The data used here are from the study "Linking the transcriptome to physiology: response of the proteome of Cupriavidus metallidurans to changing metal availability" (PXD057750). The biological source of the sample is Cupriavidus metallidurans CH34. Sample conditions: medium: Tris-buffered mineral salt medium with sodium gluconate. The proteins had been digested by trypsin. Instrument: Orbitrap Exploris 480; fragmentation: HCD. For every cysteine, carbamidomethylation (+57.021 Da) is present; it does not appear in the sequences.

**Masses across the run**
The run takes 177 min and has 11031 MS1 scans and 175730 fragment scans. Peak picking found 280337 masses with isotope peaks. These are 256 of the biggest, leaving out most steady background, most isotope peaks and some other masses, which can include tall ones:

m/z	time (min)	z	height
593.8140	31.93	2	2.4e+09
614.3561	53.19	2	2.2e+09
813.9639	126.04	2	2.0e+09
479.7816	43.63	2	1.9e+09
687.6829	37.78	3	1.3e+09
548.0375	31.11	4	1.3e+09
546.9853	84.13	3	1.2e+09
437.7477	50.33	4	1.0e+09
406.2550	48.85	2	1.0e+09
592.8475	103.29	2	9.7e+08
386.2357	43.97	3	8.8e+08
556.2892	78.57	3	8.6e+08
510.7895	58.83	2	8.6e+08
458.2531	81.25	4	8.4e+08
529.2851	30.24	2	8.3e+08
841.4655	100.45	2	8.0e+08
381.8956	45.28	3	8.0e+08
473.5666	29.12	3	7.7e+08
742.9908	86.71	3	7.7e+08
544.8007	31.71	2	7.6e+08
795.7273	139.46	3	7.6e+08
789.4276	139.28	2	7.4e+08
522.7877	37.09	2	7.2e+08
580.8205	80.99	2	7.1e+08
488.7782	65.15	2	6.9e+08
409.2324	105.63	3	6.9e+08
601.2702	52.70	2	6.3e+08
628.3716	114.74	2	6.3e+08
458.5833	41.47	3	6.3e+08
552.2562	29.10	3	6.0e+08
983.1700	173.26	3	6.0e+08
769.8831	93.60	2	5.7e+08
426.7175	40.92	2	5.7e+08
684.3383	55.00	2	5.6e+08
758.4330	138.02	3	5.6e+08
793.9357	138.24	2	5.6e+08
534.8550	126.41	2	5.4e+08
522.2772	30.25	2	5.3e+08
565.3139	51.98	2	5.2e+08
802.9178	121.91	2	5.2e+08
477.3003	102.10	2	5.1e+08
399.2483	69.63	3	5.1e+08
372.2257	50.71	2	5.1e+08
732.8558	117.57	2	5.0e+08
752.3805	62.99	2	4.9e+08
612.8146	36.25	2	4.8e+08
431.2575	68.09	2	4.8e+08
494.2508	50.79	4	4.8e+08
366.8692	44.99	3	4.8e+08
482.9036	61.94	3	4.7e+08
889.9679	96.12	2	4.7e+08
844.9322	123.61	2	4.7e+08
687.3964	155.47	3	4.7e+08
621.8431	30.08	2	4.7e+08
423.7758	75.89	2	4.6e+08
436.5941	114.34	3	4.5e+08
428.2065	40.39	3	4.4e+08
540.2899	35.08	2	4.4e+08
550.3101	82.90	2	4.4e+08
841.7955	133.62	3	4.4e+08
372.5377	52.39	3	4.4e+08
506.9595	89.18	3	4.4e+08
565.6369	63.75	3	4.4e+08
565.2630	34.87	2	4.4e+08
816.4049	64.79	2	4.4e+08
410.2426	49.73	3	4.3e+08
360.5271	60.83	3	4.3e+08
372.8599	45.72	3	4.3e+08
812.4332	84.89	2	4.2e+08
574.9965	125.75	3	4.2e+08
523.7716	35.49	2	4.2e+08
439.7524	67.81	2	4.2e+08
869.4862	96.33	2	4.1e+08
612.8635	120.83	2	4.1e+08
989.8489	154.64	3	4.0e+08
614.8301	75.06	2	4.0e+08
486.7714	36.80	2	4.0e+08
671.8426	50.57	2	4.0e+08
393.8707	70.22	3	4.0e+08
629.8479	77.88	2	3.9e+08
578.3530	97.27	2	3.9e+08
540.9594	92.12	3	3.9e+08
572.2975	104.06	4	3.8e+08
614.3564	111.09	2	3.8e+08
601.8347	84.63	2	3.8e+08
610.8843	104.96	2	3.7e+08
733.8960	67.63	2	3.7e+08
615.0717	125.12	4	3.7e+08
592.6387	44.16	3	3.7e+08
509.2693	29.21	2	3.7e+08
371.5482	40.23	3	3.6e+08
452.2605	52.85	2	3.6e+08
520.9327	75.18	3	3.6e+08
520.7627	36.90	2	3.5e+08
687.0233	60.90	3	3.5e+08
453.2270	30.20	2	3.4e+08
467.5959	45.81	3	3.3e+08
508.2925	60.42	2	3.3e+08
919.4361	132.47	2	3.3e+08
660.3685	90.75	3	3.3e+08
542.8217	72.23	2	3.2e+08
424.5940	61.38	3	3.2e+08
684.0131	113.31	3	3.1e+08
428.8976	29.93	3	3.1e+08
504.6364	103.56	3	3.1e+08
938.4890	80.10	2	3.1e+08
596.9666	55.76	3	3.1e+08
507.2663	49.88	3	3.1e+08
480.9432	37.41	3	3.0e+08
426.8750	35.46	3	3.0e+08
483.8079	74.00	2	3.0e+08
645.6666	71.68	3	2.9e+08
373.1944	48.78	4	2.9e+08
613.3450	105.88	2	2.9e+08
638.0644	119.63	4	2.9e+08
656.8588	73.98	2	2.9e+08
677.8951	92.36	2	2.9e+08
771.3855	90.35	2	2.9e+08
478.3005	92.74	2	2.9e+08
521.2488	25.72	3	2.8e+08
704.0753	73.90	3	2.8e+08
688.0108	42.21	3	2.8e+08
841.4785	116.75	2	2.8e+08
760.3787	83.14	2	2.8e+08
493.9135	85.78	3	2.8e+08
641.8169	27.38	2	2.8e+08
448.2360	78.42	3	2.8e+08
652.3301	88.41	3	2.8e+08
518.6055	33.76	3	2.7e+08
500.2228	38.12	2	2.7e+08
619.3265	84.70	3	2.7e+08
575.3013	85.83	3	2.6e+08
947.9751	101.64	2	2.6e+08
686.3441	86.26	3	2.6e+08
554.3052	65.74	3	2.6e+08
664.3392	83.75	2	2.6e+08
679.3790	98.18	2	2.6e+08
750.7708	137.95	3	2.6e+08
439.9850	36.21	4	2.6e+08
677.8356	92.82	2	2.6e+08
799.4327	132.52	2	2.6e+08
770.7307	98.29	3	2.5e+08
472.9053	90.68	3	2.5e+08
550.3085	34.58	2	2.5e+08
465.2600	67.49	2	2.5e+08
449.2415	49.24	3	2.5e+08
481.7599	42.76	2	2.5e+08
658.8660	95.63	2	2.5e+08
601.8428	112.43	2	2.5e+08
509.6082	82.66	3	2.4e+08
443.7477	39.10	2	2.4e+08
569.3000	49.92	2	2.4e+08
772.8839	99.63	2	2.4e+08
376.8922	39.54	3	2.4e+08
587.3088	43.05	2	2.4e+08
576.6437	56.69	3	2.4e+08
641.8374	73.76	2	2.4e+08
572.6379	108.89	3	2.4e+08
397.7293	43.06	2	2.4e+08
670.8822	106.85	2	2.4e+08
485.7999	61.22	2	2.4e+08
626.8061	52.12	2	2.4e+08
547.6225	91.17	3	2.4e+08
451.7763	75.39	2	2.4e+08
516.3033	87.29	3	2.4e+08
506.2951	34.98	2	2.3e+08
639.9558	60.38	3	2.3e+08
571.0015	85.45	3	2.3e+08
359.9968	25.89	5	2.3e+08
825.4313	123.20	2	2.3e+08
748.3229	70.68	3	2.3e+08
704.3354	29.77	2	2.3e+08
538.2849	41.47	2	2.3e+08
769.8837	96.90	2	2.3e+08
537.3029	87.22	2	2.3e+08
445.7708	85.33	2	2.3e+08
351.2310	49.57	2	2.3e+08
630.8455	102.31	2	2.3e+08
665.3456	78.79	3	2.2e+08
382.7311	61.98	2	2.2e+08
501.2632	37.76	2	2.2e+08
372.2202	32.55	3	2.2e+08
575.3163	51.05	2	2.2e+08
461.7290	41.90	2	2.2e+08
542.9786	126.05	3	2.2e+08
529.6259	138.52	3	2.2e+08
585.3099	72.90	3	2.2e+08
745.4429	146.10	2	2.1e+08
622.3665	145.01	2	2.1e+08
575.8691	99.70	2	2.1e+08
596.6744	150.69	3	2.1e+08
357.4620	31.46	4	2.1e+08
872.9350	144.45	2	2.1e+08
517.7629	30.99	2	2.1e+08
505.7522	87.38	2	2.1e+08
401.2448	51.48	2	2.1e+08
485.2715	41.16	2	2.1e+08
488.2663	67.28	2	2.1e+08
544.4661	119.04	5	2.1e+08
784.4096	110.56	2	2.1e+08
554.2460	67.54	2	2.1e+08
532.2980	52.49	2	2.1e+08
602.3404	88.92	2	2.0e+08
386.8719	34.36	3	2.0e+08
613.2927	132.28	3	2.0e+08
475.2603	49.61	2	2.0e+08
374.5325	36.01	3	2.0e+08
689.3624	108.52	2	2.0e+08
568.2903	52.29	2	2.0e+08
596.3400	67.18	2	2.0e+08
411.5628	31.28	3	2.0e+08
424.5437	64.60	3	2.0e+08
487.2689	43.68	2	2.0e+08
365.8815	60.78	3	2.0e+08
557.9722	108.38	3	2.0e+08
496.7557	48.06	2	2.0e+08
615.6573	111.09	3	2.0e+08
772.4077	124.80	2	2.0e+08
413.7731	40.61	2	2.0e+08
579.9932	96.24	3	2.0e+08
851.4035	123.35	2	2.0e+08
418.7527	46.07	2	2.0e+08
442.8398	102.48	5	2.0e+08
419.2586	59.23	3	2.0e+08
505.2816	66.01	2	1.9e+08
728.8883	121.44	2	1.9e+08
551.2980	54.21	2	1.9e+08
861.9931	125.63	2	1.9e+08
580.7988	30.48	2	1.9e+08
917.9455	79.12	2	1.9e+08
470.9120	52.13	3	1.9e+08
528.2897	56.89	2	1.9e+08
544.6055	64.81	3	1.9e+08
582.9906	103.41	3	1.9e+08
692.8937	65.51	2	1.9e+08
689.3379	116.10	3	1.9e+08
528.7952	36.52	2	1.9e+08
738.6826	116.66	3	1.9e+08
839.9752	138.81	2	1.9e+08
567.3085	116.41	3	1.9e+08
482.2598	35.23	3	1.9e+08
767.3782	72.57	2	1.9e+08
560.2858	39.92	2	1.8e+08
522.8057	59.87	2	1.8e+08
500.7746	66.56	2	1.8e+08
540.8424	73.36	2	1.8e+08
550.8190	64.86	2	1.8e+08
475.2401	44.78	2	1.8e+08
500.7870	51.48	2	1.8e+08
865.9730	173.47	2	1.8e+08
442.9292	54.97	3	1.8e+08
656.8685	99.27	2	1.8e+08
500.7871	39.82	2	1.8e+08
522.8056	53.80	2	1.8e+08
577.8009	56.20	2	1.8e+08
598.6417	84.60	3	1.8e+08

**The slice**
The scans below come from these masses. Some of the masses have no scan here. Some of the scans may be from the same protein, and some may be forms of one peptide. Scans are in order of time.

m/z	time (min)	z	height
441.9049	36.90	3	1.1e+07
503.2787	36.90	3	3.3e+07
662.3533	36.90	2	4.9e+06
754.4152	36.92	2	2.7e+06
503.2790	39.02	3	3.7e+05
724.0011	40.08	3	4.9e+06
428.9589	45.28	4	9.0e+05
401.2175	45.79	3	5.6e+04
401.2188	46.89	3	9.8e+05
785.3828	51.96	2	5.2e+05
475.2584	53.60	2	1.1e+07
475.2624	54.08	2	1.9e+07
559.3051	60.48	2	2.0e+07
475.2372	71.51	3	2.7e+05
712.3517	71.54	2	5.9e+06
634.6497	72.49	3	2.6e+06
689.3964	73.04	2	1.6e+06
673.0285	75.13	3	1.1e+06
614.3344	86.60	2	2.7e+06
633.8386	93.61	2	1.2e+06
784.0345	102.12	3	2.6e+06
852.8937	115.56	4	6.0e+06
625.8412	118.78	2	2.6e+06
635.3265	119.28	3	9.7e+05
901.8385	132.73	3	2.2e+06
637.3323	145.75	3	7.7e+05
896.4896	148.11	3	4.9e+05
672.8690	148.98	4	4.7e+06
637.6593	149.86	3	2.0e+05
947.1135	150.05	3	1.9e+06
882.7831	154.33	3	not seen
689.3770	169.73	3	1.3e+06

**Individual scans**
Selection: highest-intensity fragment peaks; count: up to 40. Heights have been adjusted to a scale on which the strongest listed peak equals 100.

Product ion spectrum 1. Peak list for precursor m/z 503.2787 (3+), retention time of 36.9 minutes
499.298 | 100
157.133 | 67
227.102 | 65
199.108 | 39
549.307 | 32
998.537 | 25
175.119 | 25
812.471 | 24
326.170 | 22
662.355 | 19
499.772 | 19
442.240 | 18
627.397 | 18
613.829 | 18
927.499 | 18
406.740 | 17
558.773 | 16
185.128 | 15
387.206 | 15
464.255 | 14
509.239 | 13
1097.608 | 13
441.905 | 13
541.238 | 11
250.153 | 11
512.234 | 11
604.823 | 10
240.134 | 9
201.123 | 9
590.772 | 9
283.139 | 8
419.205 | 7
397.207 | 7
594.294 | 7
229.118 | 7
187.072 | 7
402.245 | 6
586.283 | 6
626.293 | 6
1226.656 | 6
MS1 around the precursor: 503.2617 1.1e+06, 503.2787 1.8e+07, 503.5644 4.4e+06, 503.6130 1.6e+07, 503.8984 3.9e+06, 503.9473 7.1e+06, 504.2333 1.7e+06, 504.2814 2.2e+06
Match: ALPEVADGQKPVQR (99%)
Source protein: DNA topoisomerase 4 subunit A (parC, Q1LKD0)
Labelled peaks:
499.298 y4
157.133 a2
227.102 internal PE
199.108 internal PE-CO
549.307 y10++
998.537 y9
175.119 y1
812.471 y7
326.170 internal PEV
662.355 y12++
499.772 y9++
442.240 y12+++ 13C
627.397 y5
613.829 y11++
927.499 y8
406.740 y7++
185.128 b2
464.255 y8++
1097.608 y10
441.905 y12+++
250.153 y4++
512.234 internal PEVAD
604.823 y11-H2O++
201.123 internal EV-CO
397.207 internal PEVA
229.118 internal EV
187.072 internal AD
402.245 y3
1226.656 y11

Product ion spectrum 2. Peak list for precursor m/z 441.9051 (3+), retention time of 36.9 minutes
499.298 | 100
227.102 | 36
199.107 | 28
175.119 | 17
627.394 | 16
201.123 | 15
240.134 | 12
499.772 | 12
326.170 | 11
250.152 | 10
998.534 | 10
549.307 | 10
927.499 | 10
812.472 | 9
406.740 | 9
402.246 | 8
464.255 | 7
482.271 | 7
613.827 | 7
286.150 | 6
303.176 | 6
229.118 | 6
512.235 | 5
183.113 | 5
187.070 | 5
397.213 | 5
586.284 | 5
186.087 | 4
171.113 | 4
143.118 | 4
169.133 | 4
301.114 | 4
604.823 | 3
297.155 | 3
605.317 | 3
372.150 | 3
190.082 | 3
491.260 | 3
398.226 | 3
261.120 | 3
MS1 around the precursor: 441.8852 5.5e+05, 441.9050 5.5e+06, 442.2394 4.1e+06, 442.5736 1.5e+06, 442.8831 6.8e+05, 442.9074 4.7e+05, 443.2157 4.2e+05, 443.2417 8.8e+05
Relative to scan 1, this peptide measures about 184.12 Da lighter. The two peak together, so the shorter may have broken off the longer in the ion source. The peaks in common include that scan's y7, y7++, y8, y8++, y9, y9++, y10++ and y11++.
Match: PEVADGQKPVQR (99%)
Source protein: DNA topoisomerase 4 subunit A (parC, Q1LKD0)
Labelled peaks:
499.298 y4
227.102 b2
199.107 a2
175.119 y1
627.394 y5
201.123 internal EV-CO
499.772 y9++
326.170 b3
250.152 y4++
998.534 y9
549.307 y10++
927.499 y8
812.472 y7
406.740 y7++
402.246 y3
464.255 y8++
482.271 y4-NH3
613.827 y11++
286.150 y2-NH3
303.176 y2
229.118 internal EV
512.235 b5
187.070 internal AD
186.087 internal GQ
171.113 internal VA
143.118 internal VA-CO
301.114 internal DGQ
604.823 y11-H2O++
605.317 y11-NH3++
372.150 internal ADGQ
491.260 y9-NH3++
398.226 y7-NH3++

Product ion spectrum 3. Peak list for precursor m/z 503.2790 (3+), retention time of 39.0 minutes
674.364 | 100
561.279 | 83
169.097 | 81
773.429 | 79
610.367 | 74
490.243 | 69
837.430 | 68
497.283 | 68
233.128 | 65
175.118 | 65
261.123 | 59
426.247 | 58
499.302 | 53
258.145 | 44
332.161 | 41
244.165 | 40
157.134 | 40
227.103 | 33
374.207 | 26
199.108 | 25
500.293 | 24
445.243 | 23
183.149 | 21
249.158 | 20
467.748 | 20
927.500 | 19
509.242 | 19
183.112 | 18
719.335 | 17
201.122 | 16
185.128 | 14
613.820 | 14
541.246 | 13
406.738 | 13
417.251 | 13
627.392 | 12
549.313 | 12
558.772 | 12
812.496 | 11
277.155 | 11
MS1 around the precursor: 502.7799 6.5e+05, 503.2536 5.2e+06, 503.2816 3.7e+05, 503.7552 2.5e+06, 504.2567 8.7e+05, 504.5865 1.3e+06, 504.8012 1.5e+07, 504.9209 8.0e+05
Same precursor as scan 1, but 2 min later. Shared peaks include scan 1's b2, y1, y4, y5, y7++, y8, y10++ and y11++.
Match: ALPEVADGQKPVQR (99%)
Source protein: DNA topoisomerase 4 subunit A (parC, Q1LKD0)
Labelled peaks:
610.367 y5-NH3
497.283 prec-H2O+++
175.118 y1
499.302 y4
157.134 a2
927.500 y8
185.128 b2
613.820 y11++
406.738 y7++
627.392 y5
549.313 y10++

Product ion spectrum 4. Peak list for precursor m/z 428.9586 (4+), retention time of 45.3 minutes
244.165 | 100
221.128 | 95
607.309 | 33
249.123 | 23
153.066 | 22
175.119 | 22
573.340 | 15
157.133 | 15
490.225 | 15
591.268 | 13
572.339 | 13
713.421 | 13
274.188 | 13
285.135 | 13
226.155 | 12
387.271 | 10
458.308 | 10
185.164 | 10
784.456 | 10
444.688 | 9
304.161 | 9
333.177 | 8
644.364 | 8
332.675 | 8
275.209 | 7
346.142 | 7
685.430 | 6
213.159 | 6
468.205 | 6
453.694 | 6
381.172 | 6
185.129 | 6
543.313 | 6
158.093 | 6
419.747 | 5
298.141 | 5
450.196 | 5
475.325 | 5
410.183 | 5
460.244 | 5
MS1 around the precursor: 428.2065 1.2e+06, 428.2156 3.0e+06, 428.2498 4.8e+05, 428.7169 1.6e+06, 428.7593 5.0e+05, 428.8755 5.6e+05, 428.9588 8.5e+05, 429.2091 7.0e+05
Match: FHPHGDQSAYDALVR (99%)
Source protein: DNA topoisomerase 4 subunit A (parC, Q1LKD0)
Labelled peaks:
175.119 y1
573.340 y5
274.188 y2
285.135 b2
387.271 y3
458.308 y4
444.688 b8-H2O++
453.694 b8++
158.093 y1-NH3
410.183 b7++

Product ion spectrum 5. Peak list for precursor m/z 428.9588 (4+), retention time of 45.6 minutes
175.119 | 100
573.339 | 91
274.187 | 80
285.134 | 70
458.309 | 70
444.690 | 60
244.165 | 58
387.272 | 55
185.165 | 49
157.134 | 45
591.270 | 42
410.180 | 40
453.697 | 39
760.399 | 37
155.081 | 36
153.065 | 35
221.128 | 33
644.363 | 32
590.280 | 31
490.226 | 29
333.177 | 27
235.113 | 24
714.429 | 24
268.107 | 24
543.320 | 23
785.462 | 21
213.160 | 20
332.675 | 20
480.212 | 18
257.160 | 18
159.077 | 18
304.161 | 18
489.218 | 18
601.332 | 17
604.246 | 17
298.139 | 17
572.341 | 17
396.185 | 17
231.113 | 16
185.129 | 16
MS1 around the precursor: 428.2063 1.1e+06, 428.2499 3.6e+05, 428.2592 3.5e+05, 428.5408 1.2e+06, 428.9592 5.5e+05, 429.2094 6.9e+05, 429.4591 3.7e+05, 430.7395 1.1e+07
The same precursor as scan 4 and at about the same time. The peaks in common include that scan's b2, b7++, b8++, y1, y2, y3, y4 and y5.
Match: FHPHGDQSAYDALVR (99%)
Source protein: DNA topoisomerase 4 subunit A (parC, Q1LKD0)
Labelled peaks:
175.119 y1
573.339 y5
274.187 y2
285.134 b2
458.309 y4
444.690 b8-H2O++
387.272 y3
185.165 internal LV-CO
157.134 internal AL-CO
410.180 b7++
453.697 b8++
213.160 internal LV
480.212 b9-H2O++
257.160 y2-NH3
159.077 internal SA
489.218 b9++
185.129 internal AL

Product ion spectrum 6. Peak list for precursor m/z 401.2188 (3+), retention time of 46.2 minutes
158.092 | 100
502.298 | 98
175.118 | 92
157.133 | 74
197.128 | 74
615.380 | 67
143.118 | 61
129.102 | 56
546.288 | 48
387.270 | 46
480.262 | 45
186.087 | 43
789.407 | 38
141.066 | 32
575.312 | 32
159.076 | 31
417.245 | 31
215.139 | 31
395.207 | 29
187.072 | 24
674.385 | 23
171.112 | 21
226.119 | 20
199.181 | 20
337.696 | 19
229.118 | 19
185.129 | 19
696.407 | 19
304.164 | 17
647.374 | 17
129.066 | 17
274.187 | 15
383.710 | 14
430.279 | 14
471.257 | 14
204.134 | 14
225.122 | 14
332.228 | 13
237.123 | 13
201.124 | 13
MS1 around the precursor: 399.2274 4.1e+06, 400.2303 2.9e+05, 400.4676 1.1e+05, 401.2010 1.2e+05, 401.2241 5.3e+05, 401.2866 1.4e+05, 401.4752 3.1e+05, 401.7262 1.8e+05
Match: ELGLDKEIER (99%)
Source protein: Protein phosphatase CheZ (cheZ, Q1LH09)
Labelled peaks:
158.092 y1-NH3
175.118 y1
546.288 y4
480.262 y8++
789.407 y6
417.245 y3
215.139 a2
395.207 y6++
674.385 y5
337.696 y5++
304.164 y2
471.257 y8-H2O++
225.122 b2-H2O

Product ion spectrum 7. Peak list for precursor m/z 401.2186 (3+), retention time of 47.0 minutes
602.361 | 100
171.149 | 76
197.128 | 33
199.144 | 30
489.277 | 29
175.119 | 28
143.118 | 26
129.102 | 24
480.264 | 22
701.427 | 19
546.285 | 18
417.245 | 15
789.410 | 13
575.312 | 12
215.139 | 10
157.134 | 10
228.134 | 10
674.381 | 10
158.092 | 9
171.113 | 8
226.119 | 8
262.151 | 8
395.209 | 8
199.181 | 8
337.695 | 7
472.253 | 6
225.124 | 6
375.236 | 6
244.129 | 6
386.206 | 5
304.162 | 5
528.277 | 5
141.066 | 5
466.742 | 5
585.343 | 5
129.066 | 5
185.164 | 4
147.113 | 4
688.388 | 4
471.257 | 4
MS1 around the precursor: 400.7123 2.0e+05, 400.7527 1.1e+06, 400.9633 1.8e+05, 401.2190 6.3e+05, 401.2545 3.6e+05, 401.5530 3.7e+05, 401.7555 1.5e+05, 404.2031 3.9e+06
Same precursor as scan 6. The peaks in common include scan 6's y2, y3, y4, y5, y5++, y6, y6++ and y8++.
Match: ELGLDKEIER (99%)
Source protein: Protein phosphatase CheZ (cheZ, Q1LH09)
Labelled peaks:
175.119 y1
480.264 y8++
546.285 y4
417.245 y3
789.410 y6
215.139 a2
674.381 y5
158.092 y1-NH3
395.209 y6++
337.695 y5++
225.124 b2-H2O
386.206 y6-H2O++
304.162 y2
528.277 y4-H2O
471.257 y8-H2O++

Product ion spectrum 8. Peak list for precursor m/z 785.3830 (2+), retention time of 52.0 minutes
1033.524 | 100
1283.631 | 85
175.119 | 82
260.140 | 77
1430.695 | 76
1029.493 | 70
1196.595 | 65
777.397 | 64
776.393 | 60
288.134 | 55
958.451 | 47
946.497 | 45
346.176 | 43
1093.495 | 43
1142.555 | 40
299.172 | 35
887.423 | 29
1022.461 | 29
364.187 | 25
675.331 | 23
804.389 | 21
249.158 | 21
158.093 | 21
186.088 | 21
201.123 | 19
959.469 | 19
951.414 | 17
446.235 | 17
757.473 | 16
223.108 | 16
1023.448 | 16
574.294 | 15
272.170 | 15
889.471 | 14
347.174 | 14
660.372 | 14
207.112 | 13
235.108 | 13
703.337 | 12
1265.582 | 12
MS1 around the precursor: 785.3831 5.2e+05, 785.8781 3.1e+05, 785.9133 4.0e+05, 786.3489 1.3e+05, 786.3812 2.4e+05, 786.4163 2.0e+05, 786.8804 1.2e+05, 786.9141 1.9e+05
Match: LSYIAAM[+15.9949]TEQAAER (99%)
Source protein: Protein phosphatase CheZ (cheZ, Q1LH09)
Labelled peaks:
175.119 y1
1029.493 y10-CH4SO
346.176 b3-H2O
1093.495 y10
887.423 y8-CH4SO
1022.461 y9
364.187 b3
804.389 y7
158.093 y1-NH3
201.123 b2
951.414 y8
446.235 y4
574.294 y5
703.337 y6

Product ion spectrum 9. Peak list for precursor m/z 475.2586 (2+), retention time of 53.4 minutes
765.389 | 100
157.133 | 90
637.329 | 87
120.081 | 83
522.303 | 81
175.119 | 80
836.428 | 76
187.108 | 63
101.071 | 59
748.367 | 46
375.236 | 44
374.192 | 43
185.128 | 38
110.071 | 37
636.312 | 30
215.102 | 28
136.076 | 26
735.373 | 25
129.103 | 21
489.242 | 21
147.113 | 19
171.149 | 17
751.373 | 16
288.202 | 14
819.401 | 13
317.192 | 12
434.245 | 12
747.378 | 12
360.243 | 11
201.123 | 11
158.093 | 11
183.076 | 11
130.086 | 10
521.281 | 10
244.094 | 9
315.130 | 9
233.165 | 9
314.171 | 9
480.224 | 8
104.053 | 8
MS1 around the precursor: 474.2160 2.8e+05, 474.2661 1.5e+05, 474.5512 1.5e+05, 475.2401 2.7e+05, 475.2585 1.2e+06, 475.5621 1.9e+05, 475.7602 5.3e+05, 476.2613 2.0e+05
Match: LAQDFSLR (99%)
Source protein: DNA topoisomerase 4 subunit A (parC, Q1LKD0)
Labelled peaks:
765.389 y6
157.133 a2
637.329 y5
120.081 imm. F
522.303 y4
175.119 y1
836.428 y7
101.071 imm. Q
748.367 y6-NH3
375.236 y3
374.192 y6-H2O++
185.128 b2
288.202 y2
819.401 y7-NH3
747.378 y6-H2O
201.123 internal SL
158.093 y1-NH3
244.094 internal QD
315.130 internal AQD

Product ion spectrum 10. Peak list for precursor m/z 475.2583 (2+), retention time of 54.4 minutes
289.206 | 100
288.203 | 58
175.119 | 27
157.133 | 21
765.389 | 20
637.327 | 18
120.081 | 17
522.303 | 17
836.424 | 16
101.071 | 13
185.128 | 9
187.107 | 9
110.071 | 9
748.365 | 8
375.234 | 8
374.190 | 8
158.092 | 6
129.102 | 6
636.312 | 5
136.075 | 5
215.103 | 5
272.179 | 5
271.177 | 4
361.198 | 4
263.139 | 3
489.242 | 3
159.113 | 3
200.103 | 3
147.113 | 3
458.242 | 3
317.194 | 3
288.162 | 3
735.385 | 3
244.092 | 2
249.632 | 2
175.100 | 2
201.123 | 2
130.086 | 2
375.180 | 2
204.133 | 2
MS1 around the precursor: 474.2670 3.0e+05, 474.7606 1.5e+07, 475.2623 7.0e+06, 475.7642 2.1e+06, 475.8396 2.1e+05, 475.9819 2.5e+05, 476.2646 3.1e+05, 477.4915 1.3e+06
Same precursor as scan 9. Shared peaks include that scan's b2, y1, y2, y3, y4, y5, y6 and y7.
Match: LAQDFSLR (99%)
Source protein: DNA topoisomerase 4 subunit A (parC, Q1LKD0)
Labelled peaks:
288.203 y2
175.119 y1
157.133 a2
765.389 y6
637.327 y5
120.081 imm. F
522.303 y4
836.424 y7
101.071 imm. Q
185.128 b2
748.365 y6-NH3
375.234 y3
374.190 y6-H2O++
158.092 y1-NH3
271.177 y2-NH3
200.103 internal AQ
244.092 internal QD
201.123 internal SL

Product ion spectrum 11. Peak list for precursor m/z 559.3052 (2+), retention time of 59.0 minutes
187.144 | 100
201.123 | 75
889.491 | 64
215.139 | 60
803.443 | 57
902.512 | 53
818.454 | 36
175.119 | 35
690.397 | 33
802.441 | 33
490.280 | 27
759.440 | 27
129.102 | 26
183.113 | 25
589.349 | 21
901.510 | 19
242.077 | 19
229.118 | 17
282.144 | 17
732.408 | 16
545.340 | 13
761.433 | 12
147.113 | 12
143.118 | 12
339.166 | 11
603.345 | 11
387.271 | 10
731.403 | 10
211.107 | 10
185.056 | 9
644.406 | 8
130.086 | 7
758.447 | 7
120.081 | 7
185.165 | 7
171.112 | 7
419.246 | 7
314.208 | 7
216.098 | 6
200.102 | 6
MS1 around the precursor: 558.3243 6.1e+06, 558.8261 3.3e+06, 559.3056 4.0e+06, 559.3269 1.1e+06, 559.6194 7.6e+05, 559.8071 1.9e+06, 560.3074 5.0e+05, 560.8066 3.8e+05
Match: EVAGATVAMIR (99%)
Source protein: DNA topoisomerase 4 subunit A (parC, Q1LKD0)
Labelled peaks:
201.123 a2
889.491 y9
818.454 y8
175.119 y1
690.397 y6
490.280 y4
589.349 y5
229.118 b2
282.144 b3-H2O
761.433 y7
339.166 b4-H2O
211.107 b2-H2O
419.246 y3
200.102 internal AGA
Probable co-eluting peptide: TLVAQTDLVR (2+), giving b2 215.139, b3 314.208, y3 387.271, y5 603.345, y6 731.403, y7 802.441, y8 901.510

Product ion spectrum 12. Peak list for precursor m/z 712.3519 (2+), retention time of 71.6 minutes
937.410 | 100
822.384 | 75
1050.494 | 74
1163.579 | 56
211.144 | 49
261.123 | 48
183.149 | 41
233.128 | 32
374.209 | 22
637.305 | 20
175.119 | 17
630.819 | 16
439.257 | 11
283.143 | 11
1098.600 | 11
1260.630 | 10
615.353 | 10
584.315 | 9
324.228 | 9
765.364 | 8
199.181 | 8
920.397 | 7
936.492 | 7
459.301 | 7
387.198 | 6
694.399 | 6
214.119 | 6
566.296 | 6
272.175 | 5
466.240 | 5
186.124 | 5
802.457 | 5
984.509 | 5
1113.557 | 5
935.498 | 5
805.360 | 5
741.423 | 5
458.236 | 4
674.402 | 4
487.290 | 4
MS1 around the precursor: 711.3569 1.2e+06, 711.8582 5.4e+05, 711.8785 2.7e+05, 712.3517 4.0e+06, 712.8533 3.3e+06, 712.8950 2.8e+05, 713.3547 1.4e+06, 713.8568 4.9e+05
Match: YPLIDGQGNFGSR (99%)
Source protein: DNA topoisomerase 4 subunit A (parC, Q1LKD0)
Labelled peaks:
937.410 y9
822.384 y8
1050.494 y10
1163.579 y11
211.144 internal PL
261.123 b2
183.149 internal PL-CO
233.128 a2
374.209 b3
637.305 y6
175.119 y1
630.819 y12++
439.257 internal PLID
1260.630 y12
324.228 internal PLI
765.364 y7
466.240 y4
805.360 y8-NH3
487.290 b4

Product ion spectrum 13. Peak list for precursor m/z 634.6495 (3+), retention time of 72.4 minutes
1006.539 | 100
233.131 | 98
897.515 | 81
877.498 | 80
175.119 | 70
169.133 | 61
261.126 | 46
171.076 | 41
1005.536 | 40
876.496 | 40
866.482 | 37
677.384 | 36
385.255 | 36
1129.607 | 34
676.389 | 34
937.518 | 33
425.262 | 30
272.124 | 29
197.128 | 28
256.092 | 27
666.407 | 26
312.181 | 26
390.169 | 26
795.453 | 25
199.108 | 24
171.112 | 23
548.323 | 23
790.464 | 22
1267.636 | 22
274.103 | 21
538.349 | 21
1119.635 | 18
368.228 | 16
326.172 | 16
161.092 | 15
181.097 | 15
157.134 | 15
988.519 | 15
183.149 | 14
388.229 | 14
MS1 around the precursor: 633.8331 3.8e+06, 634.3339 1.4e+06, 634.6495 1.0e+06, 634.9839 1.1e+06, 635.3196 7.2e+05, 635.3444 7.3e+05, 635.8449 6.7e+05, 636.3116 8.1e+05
Match: STTPTFSNEAAEQIIHR (99%)
Source protein: Protein phosphatase CheZ (cheZ, Q1LH09)
Labelled peaks:
175.119 y1
171.076 b2-H2O
866.482 y7
937.518 y8
425.262 y3
272.124 b3-H2O
666.407 y5
312.181 y2
795.453 y6
1267.636 y11
538.349 y4
161.092 a2
Probable co-eluting peptide: M[+15.9949]LESIQYPLR (2+), giving b2 261.126, y3 385.255, b3 390.169, y4 548.323, y7 876.496, y8 1005.536

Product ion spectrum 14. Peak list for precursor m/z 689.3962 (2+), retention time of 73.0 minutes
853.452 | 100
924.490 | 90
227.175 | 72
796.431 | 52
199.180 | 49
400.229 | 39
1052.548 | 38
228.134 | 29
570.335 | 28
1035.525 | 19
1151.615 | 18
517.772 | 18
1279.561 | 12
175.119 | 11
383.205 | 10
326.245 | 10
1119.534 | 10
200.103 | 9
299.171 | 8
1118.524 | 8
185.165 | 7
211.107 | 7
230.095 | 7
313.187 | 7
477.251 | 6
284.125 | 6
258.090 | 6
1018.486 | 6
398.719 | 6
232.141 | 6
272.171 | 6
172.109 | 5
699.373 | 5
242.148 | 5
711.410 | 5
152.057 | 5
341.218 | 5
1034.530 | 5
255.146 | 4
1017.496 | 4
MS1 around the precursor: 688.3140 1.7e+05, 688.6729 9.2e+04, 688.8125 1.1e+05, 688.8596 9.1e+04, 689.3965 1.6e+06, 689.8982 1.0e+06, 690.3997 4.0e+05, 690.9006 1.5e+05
Match: LLVQAGPEGLPAGR (99%)
Source protein: Regulatory protein, ArsR CMGI-7 (arsR, Q1LRK7)
Labelled peaks:
853.452 y9
924.490 y10
227.175 b2
796.431 y8
199.180 a2
400.229 y4
1052.548 y11
228.134 internal VQ
570.335 y6
1035.525 y11-NH3
1151.615 y12
517.772 y11-H2O++
175.119 y1
383.205 y4-NH3
326.245 b3
200.103 internal QA
299.171 internal VQA
284.125 internal GPE
398.719 y8++
232.141 y2
172.109 internal QA-CO
699.373 y7
341.218 internal LVQ
1034.530 y11-H2O

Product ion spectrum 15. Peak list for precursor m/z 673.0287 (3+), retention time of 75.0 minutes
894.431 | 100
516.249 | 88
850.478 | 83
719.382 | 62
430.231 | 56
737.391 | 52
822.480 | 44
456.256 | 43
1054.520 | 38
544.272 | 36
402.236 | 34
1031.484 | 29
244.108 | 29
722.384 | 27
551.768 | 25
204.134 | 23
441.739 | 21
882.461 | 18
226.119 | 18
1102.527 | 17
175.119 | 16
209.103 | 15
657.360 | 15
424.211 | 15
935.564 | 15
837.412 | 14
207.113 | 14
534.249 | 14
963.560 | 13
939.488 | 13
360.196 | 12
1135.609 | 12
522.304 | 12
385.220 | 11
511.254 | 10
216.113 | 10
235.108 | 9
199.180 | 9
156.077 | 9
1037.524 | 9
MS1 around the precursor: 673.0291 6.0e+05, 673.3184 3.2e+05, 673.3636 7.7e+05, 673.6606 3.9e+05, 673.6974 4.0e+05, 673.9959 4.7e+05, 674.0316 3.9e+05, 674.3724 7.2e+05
Match: RVEAPPSLIN[+0.9840]GPQINPEGK (90%)
Source protein: Protein phosphatase CheZ (cheZ, Q1LH09)
Labelled peaks:
850.478 b8
719.382 b7-H2O
430.231 y4
737.391 b7
822.480 a8
456.256 b4
1054.520 y10
544.272 y5
204.134 y2
441.739 y8++
882.461 y8
226.119 internal PQ
657.360 y6
935.564 a9
963.560 b9
939.488 y9
360.196 b7-H2O++
1135.609 b11
385.220 b3

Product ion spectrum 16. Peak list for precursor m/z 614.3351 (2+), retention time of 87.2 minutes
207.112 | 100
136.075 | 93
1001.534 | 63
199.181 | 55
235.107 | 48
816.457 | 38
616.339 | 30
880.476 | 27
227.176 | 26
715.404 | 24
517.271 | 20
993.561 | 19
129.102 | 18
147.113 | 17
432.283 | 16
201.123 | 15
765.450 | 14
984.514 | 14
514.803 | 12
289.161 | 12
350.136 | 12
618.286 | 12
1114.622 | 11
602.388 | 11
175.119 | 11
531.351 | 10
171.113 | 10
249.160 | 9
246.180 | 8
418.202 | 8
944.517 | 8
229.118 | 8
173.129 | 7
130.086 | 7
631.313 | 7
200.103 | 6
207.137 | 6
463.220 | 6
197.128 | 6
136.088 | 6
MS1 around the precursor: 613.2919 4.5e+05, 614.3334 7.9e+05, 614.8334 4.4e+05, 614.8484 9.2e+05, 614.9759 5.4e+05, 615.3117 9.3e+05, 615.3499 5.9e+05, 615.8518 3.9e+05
Match: AYLDYAVSVVK (99%)
Source protein: DNA topoisomerase 4 subunit A (parC, Q1LKD0)
Labelled peaks:
207.112 a2
136.075 imm. Y
235.107 b2
880.476 y8
993.561 y9
129.102 y1-H2O
147.113 y1
432.283 y4
201.123 internal LD-CO
765.450 y7
350.136 internal DYA
602.388 y6
531.351 y5
171.113 internal AV
246.180 y2
229.118 internal LD
130.086 y1-NH3
463.220 b4
Probable co-eluting peptide: ILGQTVVVENR (2+), giving y1 175.119, b2 227.176, y2 289.161, y3 418.202, y4 517.271, y5 616.339, y7 816.457, y8 944.517, y9 1001.534, y10 1114.622

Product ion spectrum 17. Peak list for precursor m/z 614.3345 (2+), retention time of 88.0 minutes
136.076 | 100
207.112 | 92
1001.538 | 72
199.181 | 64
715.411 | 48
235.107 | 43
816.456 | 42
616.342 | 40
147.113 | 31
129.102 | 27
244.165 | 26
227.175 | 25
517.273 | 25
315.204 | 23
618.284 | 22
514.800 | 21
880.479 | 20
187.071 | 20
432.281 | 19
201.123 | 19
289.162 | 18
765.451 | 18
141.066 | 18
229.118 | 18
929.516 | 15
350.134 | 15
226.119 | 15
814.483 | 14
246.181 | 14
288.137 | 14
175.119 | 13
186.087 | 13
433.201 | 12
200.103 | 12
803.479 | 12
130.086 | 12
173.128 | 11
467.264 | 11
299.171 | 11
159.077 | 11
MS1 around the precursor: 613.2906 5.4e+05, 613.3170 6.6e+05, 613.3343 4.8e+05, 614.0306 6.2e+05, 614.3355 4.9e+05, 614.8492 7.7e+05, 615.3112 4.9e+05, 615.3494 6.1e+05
The same precursor as scan 16. The peaks in common include that scan's b2, y1, y2, y4, y7 and y8.
Match: AYLDYAVSVVK (99%)
Source protein: DNA topoisomerase 4 subunit A (parC, Q1LKD0)
Labelled peaks:
136.076 imm. Y
207.112 a2
235.107 b2
147.113 y1
129.102 y1-H2O
880.479 y8
432.281 y4
765.451 y7
350.134 internal DYA
246.181 y2
130.086 y1-NH3
Probable co-eluting peptide: ILGQTVVVENR (2+), giving y1 175.119, b2 227.175, y2 289.162, y4 517.273, y5 616.342, y6 715.411, y7 816.456, y9 1001.538

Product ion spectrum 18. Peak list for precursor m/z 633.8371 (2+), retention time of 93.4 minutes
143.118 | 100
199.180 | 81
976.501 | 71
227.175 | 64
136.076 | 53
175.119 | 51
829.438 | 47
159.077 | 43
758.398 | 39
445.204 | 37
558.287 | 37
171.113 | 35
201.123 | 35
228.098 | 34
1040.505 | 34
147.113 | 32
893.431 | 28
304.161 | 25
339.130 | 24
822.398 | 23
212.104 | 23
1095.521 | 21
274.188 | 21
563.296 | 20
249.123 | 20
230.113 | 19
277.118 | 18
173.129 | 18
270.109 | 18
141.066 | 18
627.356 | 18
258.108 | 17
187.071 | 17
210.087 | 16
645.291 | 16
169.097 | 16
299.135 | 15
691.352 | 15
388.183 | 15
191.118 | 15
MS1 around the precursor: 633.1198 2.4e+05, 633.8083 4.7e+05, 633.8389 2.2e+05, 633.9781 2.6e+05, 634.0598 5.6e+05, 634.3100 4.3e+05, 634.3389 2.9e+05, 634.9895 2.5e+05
Match: ILFAMQAM[+15.9949]GLR (99%)
Source protein: DNA topoisomerase 4 subunit A (parC, Q1LKD0)
Labelled peaks:
199.180 a2
976.501 y9-CH4SO
227.175 b2
175.119 y1
829.438 y8-CH4SO
758.398 b7-NH3
1040.505 y9
893.431 y8
822.398 y7
563.296 y5
627.356 y6-CH4SO
691.352 y6

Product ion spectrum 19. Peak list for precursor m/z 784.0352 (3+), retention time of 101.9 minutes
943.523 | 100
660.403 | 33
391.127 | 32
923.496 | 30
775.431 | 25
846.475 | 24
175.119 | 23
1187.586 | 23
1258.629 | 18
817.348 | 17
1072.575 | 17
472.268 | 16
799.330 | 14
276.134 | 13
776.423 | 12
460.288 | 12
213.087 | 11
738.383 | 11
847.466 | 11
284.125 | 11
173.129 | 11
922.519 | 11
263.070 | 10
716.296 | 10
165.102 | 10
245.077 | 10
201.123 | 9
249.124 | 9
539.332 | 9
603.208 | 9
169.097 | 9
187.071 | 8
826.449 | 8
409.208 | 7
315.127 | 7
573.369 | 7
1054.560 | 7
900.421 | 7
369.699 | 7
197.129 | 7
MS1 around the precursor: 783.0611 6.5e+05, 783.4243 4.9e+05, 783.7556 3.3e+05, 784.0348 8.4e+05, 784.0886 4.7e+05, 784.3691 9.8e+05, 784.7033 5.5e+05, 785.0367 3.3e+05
Match: M[+15.9949]DQPDITFQADEPADSLTLAR (99%)
Source protein: DNA topoisomerase 4 subunit A (parC, Q1LKD0)
Labelled peaks:
943.523 y9
660.403 y6
391.127 b3
775.431 y7
846.475 y8
175.119 y1
1187.586 y11
1258.629 y12
817.348 b7
1072.575 y10
472.268 y9++
799.330 b7-H2O
276.134 internal FQ
460.288 y4
213.087 internal PD
284.125 internal PAD
173.129 internal SL-CO
263.070 b2
716.296 b6
245.077 internal DE
201.123 internal SL
249.124 internal TF
603.208 b5
169.097 internal PA
187.071 internal AD
315.127 internal QAD
573.369 y5
1054.560 y10-H2O

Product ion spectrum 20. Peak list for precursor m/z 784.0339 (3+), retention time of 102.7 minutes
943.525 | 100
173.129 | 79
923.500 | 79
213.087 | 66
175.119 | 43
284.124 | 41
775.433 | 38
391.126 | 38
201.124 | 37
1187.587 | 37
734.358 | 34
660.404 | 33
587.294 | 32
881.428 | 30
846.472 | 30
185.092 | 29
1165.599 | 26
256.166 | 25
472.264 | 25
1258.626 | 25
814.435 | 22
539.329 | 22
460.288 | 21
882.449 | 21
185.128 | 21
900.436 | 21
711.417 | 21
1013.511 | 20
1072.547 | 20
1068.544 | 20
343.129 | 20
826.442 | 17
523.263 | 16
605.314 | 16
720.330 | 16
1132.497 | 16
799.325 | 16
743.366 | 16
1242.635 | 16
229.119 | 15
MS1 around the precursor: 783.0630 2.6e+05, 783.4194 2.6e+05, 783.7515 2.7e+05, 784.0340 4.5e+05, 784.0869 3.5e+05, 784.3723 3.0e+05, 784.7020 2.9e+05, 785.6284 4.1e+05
Same precursor as scan 19. Recurring here: scan 19's y4, y6, y7, y8, y9, y9++, y11 and y12.
Match: M[+15.9949]DQPDITFQADEPADSLTLAR (99%)
Source protein: DNA topoisomerase 4 subunit A (parC, Q1LKD0)
Labelled peaks:
943.525 y9
175.119 y1
284.124 internal PAD
775.433 y7
391.126 b3
1187.587 y11
660.404 y6
846.472 y8
472.264 y9++
1258.626 y12
460.288 y4
1072.547 y10
799.325 b7-H2O

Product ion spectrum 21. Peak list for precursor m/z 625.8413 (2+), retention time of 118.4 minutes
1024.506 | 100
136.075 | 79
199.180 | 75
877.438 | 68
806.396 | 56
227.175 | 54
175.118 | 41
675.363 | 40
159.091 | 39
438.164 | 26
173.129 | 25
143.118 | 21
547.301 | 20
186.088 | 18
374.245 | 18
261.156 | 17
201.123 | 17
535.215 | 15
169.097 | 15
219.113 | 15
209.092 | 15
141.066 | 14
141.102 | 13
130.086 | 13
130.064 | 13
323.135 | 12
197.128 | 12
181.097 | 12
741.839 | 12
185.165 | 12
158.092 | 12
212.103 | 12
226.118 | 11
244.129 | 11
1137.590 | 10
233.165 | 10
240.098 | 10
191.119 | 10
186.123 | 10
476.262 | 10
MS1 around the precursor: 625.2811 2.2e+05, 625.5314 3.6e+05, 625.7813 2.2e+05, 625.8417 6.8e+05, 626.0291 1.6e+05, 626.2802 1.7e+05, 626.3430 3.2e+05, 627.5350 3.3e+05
Relative to scan 18, the neutral mass is about 15.99 Da lighter. Recurring here: that scan's b2 and y1. Moved by the same mass: scan 18's y5 to 547.301, y6 to 675.363, y7 to 806.396, y8 to 877.438, y9 to 1024.506.
Match: ILFAMQAMGLR (99%)
Source protein: DNA topoisomerase 4 subunit A (parC, Q1LKD0)
Labelled peaks:
1024.506 y9
199.180 a2
877.438 y8
806.396 y7
227.175 b2
175.118 y1
675.363 y6
547.301 y5
374.245 b3
219.113 internal FA
158.092 y1-NH3
1137.590 y10
191.119 internal FA-CO
476.262 y4

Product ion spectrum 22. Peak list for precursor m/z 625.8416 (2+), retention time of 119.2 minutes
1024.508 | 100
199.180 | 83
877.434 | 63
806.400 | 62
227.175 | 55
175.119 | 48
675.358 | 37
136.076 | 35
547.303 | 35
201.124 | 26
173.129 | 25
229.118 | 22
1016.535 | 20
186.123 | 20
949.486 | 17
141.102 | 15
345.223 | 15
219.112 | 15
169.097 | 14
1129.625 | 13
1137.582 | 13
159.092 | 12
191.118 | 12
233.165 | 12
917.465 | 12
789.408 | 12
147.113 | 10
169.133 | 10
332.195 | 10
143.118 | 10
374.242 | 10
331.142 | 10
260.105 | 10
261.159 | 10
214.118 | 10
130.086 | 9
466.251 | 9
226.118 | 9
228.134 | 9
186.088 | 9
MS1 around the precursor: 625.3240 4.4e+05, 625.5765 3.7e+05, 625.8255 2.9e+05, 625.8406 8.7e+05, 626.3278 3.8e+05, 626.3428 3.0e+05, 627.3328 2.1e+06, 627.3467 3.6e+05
The same precursor as scan 21. Shared peaks include that scan's b3, y1, y5, y6, y7, y8, y9 and y10.
Match: ILFAMQAMGLR (99%)
Source protein: DNA topoisomerase 4 subunit A (parC, Q1LKD0)
Labelled peaks:
1024.508 y9
199.180 a2
877.434 y8
806.400 y7
227.175 b2
175.119 y1
675.358 y6
547.303 y5
345.223 y3
219.112 internal FA
1137.582 y10
191.118 internal FA-CO
233.165 internal LF-CO
332.195 internal LFA
374.242 b3
331.142 internal AMQ
260.105 internal MQ
261.159 internal LF

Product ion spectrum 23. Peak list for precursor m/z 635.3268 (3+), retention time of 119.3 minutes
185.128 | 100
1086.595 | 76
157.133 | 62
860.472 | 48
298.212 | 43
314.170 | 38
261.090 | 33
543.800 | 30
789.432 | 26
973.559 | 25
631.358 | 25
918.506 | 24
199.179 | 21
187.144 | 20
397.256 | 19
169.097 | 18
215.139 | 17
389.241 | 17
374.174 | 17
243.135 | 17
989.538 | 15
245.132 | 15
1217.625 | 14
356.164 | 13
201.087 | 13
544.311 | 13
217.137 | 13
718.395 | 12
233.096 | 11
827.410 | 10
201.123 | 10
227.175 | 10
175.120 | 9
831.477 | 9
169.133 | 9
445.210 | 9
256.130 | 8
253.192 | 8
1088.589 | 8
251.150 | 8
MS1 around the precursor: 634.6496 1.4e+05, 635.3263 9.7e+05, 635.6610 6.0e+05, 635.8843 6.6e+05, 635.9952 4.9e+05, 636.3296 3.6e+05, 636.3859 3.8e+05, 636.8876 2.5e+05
Match: IAELMEMPASSLSFHLK (99%)
Source protein: Regulatory protein, ArsR CMGI-7 (arsR, Q1LRK7)
Labelled peaks:
185.128 b2
1086.595 y10
157.133 a2
314.170 b3
261.090 internal ME
543.800 y10++
631.358 y5
918.506 y8
397.256 y3
169.097 internal PA
215.139 internal EL-CO
374.174 internal ELM
243.135 internal EL
989.538 y9
245.132 internal LM
1217.625 y11
356.164 internal ELM-H2O
201.087 internal AE
217.137 internal LM-CO
233.096 internal ME-CO
201.123 internal SL
831.477 y7
445.210 internal AELM
256.130 internal PAS
251.150 internal HL
Probable co-eluting peptide: LALLAASLELEK (2+), giving b3 298.212, y3 389.241, y6 718.395, y7 789.432, y8 860.472, y9 973.559

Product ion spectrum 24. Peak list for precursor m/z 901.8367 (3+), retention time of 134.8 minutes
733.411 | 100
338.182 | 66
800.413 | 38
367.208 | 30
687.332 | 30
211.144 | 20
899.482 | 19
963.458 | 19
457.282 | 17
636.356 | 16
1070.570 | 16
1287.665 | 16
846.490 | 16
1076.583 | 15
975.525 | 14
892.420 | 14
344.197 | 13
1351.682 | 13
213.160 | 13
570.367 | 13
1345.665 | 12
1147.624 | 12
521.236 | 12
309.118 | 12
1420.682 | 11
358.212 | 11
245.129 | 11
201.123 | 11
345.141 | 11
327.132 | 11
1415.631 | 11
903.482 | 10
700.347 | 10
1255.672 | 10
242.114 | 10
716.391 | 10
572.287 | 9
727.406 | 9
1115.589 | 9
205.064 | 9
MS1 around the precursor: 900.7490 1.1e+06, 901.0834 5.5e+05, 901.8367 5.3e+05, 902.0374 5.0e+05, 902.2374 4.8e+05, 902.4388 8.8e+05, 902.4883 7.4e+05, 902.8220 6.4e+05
Match: LPFVLLNGASGIAVGM[+15.9949]ATEIPPHNLR (90%)
Source protein: DNA topoisomerase 4 subunit A (parC, Q1LKD0)
Labelled peaks:
733.411 y6
367.208 y6++
211.144 b2
457.282 b4
636.356 y5
846.490 y7
1076.583 y9
975.525 y8
344.197 internal PFV
1351.682 y12
213.160 internal VL
570.367 b5
1147.624 y10
358.212 b3
245.129 internal PF
716.391 y6-NH3
1115.589 y22-NH3++
205.064 internal GM[+15.9949]

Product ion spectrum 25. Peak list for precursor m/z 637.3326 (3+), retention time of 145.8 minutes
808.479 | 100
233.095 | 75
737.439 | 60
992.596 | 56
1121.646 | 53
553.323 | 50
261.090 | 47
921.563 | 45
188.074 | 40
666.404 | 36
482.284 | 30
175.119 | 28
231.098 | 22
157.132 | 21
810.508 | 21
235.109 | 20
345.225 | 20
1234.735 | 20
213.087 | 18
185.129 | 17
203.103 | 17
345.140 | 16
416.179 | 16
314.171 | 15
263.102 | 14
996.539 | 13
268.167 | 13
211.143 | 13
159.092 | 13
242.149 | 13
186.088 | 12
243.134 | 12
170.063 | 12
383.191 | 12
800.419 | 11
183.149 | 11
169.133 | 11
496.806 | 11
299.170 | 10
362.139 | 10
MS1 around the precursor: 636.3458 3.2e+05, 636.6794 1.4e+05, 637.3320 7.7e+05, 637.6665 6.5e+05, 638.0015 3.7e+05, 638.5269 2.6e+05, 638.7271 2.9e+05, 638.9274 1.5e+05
Match: METENALEALAALAHGIR (99%)
Source protein: Regulatory protein, ArsR CMGI-7 (arsR, Q1LRK7)
Labelled peaks:
808.479 y8
233.095 a2
737.439 y7
992.596 y10
1121.646 y11
553.323 y5
261.090 b2
921.563 y9
666.404 y6
482.284 y4
175.119 y1
231.098 internal ET
157.132 internal AL-CO
345.225 y3
1234.735 y12
213.087 internal ET-H2O
185.129 internal AL
203.103 internal ET-CO
345.140 internal TEN
416.179 internal TENA
314.171 internal ALE
186.088 internal NA
243.134 internal LE
496.806 y10++
299.170 internal NAL
362.139 b3

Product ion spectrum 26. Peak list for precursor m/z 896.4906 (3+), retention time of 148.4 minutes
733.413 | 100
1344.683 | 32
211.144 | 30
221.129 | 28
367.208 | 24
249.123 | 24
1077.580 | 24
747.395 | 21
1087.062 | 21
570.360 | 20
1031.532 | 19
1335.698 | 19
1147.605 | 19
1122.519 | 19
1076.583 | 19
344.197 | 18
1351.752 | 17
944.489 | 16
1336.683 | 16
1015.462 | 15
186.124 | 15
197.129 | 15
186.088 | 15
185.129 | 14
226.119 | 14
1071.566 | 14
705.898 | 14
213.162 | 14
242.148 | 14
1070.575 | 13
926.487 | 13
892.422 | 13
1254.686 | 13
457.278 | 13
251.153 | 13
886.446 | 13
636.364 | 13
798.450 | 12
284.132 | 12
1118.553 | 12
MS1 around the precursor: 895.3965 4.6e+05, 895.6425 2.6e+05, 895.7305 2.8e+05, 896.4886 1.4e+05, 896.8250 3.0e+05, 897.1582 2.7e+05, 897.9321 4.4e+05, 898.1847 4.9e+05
Compared with scan 24, this peptide measures about 16.04 Da lighter. The peaks in common include scan 24's b2, b4, b5, y5, y6, y6++, y9 and y10.
Match: LPFVLLNGASGIAVGMATEIPPHNLR (90%)
Source protein: DNA topoisomerase 4 subunit A (parC, Q1LKD0)
Labelled peaks:
733.413 y6
211.144 b2
367.208 y6++
1077.580 y9 13C
570.360 b5
1335.698 y12
1147.605 y10
1076.583 y9
344.197 internal PFV
242.148 internal GIA
457.278 b4
636.364 y5

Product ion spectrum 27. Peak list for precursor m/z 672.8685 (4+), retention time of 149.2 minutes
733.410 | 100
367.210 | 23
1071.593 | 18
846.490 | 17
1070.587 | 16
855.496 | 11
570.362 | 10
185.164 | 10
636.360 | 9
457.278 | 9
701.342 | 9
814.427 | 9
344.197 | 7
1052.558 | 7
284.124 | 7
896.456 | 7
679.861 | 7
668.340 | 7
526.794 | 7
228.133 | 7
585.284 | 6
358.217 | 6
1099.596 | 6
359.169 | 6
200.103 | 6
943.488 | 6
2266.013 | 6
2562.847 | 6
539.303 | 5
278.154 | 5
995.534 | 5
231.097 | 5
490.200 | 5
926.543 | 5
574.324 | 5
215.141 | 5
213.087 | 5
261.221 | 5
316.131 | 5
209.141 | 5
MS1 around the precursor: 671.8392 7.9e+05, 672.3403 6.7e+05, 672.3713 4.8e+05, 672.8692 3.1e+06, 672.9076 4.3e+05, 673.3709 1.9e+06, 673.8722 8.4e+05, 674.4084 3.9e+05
Relative to scan 26, the neutral mass is about 0.99 Da heavier. The peaks in common include that scan's b4, b5, y5, y6 and y6++.
Match: LPFVLLN[+0.9840]GASGIAVGMATEIPPHNLR (85%)
Source protein: DNA topoisomerase 4 subunit A (parC, Q1LKD0)
Labelled peaks:
733.410 y6
367.210 y6++
1071.593 b11 13C
846.490 y7
1070.587 b11
855.496 b8
570.362 b5
636.360 y5
457.278 b4
344.197 internal PFV
1052.558 b11-H2O
668.340 y12++
228.133 internal NL
358.217 b3
539.303 y4
231.097 internal TE
926.543 b9
574.324 y10++
213.087 internal TE-H2O

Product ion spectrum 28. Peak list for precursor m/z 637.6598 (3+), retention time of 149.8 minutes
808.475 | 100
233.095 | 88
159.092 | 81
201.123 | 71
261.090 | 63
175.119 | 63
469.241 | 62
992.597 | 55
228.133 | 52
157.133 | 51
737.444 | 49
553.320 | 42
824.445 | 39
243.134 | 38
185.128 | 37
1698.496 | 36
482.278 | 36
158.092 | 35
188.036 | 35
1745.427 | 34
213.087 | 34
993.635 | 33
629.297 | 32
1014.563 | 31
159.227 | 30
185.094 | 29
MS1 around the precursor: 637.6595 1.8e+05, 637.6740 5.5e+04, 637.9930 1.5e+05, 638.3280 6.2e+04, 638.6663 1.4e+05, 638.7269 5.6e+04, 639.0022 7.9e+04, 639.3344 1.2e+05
Against scan 25, the neutral mass is about 0.98 Da heavier. Shared peaks include scan 25's b2, y1, y4, y5, y7, y8 and y10.
Match: METEN[+0.9840]ALEALAALAHGIR (90%)
Source protein: Regulatory protein, ArsR CMGI-7 (arsR, Q1LRK7)
Labelled peaks:
808.475 y8
233.095 a2
261.090 b2
175.119 y1
992.597 y10
157.133 internal AL-CO
737.444 y7
553.320 y5
243.134 internal LE
185.128 internal AL
482.278 y4
158.092 y1-NH3

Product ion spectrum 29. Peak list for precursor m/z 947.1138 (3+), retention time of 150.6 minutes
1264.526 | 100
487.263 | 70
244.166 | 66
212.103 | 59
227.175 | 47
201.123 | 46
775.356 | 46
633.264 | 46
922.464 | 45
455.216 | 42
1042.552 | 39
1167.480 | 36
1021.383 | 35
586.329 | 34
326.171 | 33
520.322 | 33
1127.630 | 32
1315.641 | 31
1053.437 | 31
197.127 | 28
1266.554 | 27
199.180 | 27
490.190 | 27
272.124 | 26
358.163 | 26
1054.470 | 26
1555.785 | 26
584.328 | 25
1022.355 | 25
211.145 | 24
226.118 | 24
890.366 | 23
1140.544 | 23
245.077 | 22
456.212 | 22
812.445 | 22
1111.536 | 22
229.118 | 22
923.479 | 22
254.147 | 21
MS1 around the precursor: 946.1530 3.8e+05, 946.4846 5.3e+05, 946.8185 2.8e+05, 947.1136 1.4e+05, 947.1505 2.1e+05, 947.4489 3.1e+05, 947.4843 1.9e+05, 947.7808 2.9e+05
Match: LLLDEIDMGTVDFLPNYDGSEEEPK (90%)
Source protein: DNA topoisomerase 4 subunit A (parC, Q1LKD0)
Labelled peaks:
1264.526 y11
244.166 y2
227.175 b2
775.356 y7
1167.480 y10
1315.641 b12
1053.437 y9
199.180 a2
490.190 internal PNYD
358.163 internal LDE
584.328 b5
890.366 y8
812.445 b7

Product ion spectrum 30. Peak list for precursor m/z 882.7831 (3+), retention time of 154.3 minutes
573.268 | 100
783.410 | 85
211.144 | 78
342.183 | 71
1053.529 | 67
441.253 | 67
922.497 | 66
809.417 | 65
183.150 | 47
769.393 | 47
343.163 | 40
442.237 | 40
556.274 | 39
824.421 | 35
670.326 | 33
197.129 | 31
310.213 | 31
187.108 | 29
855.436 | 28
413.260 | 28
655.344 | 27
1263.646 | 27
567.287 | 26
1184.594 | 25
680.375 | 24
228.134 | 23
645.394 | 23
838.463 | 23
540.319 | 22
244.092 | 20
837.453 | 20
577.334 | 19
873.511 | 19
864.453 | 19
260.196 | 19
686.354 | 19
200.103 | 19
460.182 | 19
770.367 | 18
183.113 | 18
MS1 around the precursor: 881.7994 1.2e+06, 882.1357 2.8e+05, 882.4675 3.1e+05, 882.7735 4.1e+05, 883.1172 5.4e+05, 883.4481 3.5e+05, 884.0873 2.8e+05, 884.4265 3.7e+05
Match: ATGSHLLEIMMAQDFQDLTGQVIK (90%)
Source protein: Protein phosphatase CheZ (cheZ, Q1LH09)
Labelled peaks:
1053.529 b10
922.497 b9
809.417 b8
1263.646 y11
567.287 b6
1184.594 b11
680.375 b7
645.394 y6
873.511 y8
260.196 y2

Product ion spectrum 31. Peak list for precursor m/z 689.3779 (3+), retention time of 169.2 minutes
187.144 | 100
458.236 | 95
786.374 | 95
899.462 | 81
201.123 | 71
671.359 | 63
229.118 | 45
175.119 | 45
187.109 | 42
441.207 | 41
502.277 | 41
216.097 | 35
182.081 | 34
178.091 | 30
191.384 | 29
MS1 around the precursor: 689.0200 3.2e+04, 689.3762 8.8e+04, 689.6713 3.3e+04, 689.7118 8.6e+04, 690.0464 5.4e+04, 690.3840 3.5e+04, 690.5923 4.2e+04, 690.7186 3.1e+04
Match: TLEQELLQVLIDNVPADR (90%)
Source protein: Protein phosphatase CheZ (cheZ, Q1LH09)
Labelled peaks:
187.144 a2
458.236 y4
786.374 y7
899.462 y8
201.123 internal ID-CO
671.359 y6
229.118 internal ID
175.119 y1
441.207 y4-NH3

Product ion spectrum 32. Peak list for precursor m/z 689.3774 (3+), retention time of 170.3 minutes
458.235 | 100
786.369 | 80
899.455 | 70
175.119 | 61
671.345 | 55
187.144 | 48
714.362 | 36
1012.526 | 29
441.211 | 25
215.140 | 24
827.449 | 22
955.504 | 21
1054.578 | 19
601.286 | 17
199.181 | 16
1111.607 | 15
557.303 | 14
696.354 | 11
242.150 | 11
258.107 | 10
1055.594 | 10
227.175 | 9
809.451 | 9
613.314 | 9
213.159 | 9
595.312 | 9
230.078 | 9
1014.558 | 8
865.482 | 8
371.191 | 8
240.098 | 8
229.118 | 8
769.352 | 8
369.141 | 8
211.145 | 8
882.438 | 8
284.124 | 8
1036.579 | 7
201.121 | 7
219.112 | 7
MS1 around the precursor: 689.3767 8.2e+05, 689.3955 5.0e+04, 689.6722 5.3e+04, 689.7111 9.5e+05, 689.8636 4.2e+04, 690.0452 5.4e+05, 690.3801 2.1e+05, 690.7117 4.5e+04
Same precursor as scan 31. The peaks in common include that scan's y1, y4, y6, y7 and y8.
Match: TLEQELLQVLIDNVPADR (99%)
Source protein: Protein phosphatase CheZ (cheZ, Q1LH09)
Labelled peaks:
458.235 y4
786.369 y7
899.455 y8
175.119 y1
671.345 y6
187.144 a2
714.362 b6
1012.526 y9
441.211 y4-NH3
215.140 b2
827.449 b7
955.504 b8
1054.578 b9
601.286 b5
199.181 internal LL-CO
1111.607 y10
557.303 y5
696.354 b6-H2O
242.150 internal LQ
258.107 internal EQ
227.175 internal LL
809.451 b7-H2O
213.159 internal VL
230.078 internal DN
371.191 internal LEQ
240.098 internal EQ-H2O
229.118 internal ID
769.352 y7-NH3
882.438 y8-NH3
284.124 internal PAD
1036.579 b9-H2O
201.121 internal ID-CO

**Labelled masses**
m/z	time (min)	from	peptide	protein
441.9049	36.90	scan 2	PEVADGQKPVQR	parC
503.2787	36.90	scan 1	ALPEVADGQKPVQR	parC
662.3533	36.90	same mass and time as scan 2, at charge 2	PEVADGQKPVQR	parC
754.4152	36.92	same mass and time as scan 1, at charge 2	ALPEVADGQKPVQR	parC
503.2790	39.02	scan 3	ALPEVADGQKPVQR	parC
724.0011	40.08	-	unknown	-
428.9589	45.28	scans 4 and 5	FHPHGDQSAYDALVR	parC
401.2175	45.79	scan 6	ELGLDKEIER	cheZ
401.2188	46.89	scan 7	ELGLDKEIER	cheZ
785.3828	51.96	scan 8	LSYIAAM[+15.9949]TEQAAER	cheZ
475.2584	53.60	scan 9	LAQDFSLR	parC
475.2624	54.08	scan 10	LAQDFSLR	parC
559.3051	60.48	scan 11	EVAGATVAMIR	parC
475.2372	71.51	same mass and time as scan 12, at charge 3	YPLIDGQGNFGSR	parC
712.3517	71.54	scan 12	YPLIDGQGNFGSR	parC
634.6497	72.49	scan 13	STTPTFSNEAAEQIIHR	cheZ
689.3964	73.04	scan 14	LLVQAGPEGLPAGR	arsR
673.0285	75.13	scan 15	RVEAPPSLIN[+0.9840]GPQINPEGK	cheZ
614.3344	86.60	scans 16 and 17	AYLDYAVSVVK	parC
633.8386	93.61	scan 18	ILFAMQAM[+15.9949]GLR	parC
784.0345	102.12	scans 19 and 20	M[+15.9949]DQPDITFQADEPADSLTLAR	parC
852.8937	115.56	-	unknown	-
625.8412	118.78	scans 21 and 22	ILFAMQAMGLR	parC
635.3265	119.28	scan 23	IAELMEMPASSLSFHLK	arsR
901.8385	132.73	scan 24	LPFVLLNGASGIAVGM[+15.9949]ATEIPPHNLR	parC
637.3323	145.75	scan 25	METENALEALAALAHGIR	arsR
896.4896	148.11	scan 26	LPFVLLNGASGIAVGMATEIPPHNLR	parC
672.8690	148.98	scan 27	LPFVLLN[+0.9840]GASGIAVGMATEIPPHNLR	parC
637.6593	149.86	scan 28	METEN[+0.9840]ALEALAALAHGIR	arsR
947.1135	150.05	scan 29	LLLDEIDMGTVDFLPNYDGSEEEPK	parC
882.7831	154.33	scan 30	ATGSHLLEIMMAQDFQDLTGQVIK	cheZ
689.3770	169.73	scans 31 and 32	TLEQELLQVLIDNVPADR	cheZ

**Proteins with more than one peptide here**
- Scans 1, 2, 3, 4, 5, 9, 10, 11, 12, 16, 17, 18, 19, 20, 21, 22, 24, 26, 27 and 29: 11 peptides of DNA topoisomerase 4 subunit A (parC, Q1LKD0). These scans cover residues 1-21, 26-36, 39-52, 54-64, 83-118, 139-163 and 169-205 of its 776 residues.
- Scans 6, 7, 8, 13, 15, 30, 31 and 32: 6 peptides of Protein phosphatase CheZ (cheZ, Q1LH09). These scans cover residues 2-18, 32-41, 53-66, 125-148 and 156-192 of its 211 residues.
- Scans 14, 23, 25 and 28: 3 peptides of Regulatory protein, ArsR CMGI-7 (arsR, Q1LRK7). These scans cover residues 1-18 and 24-54 of its 109 residues.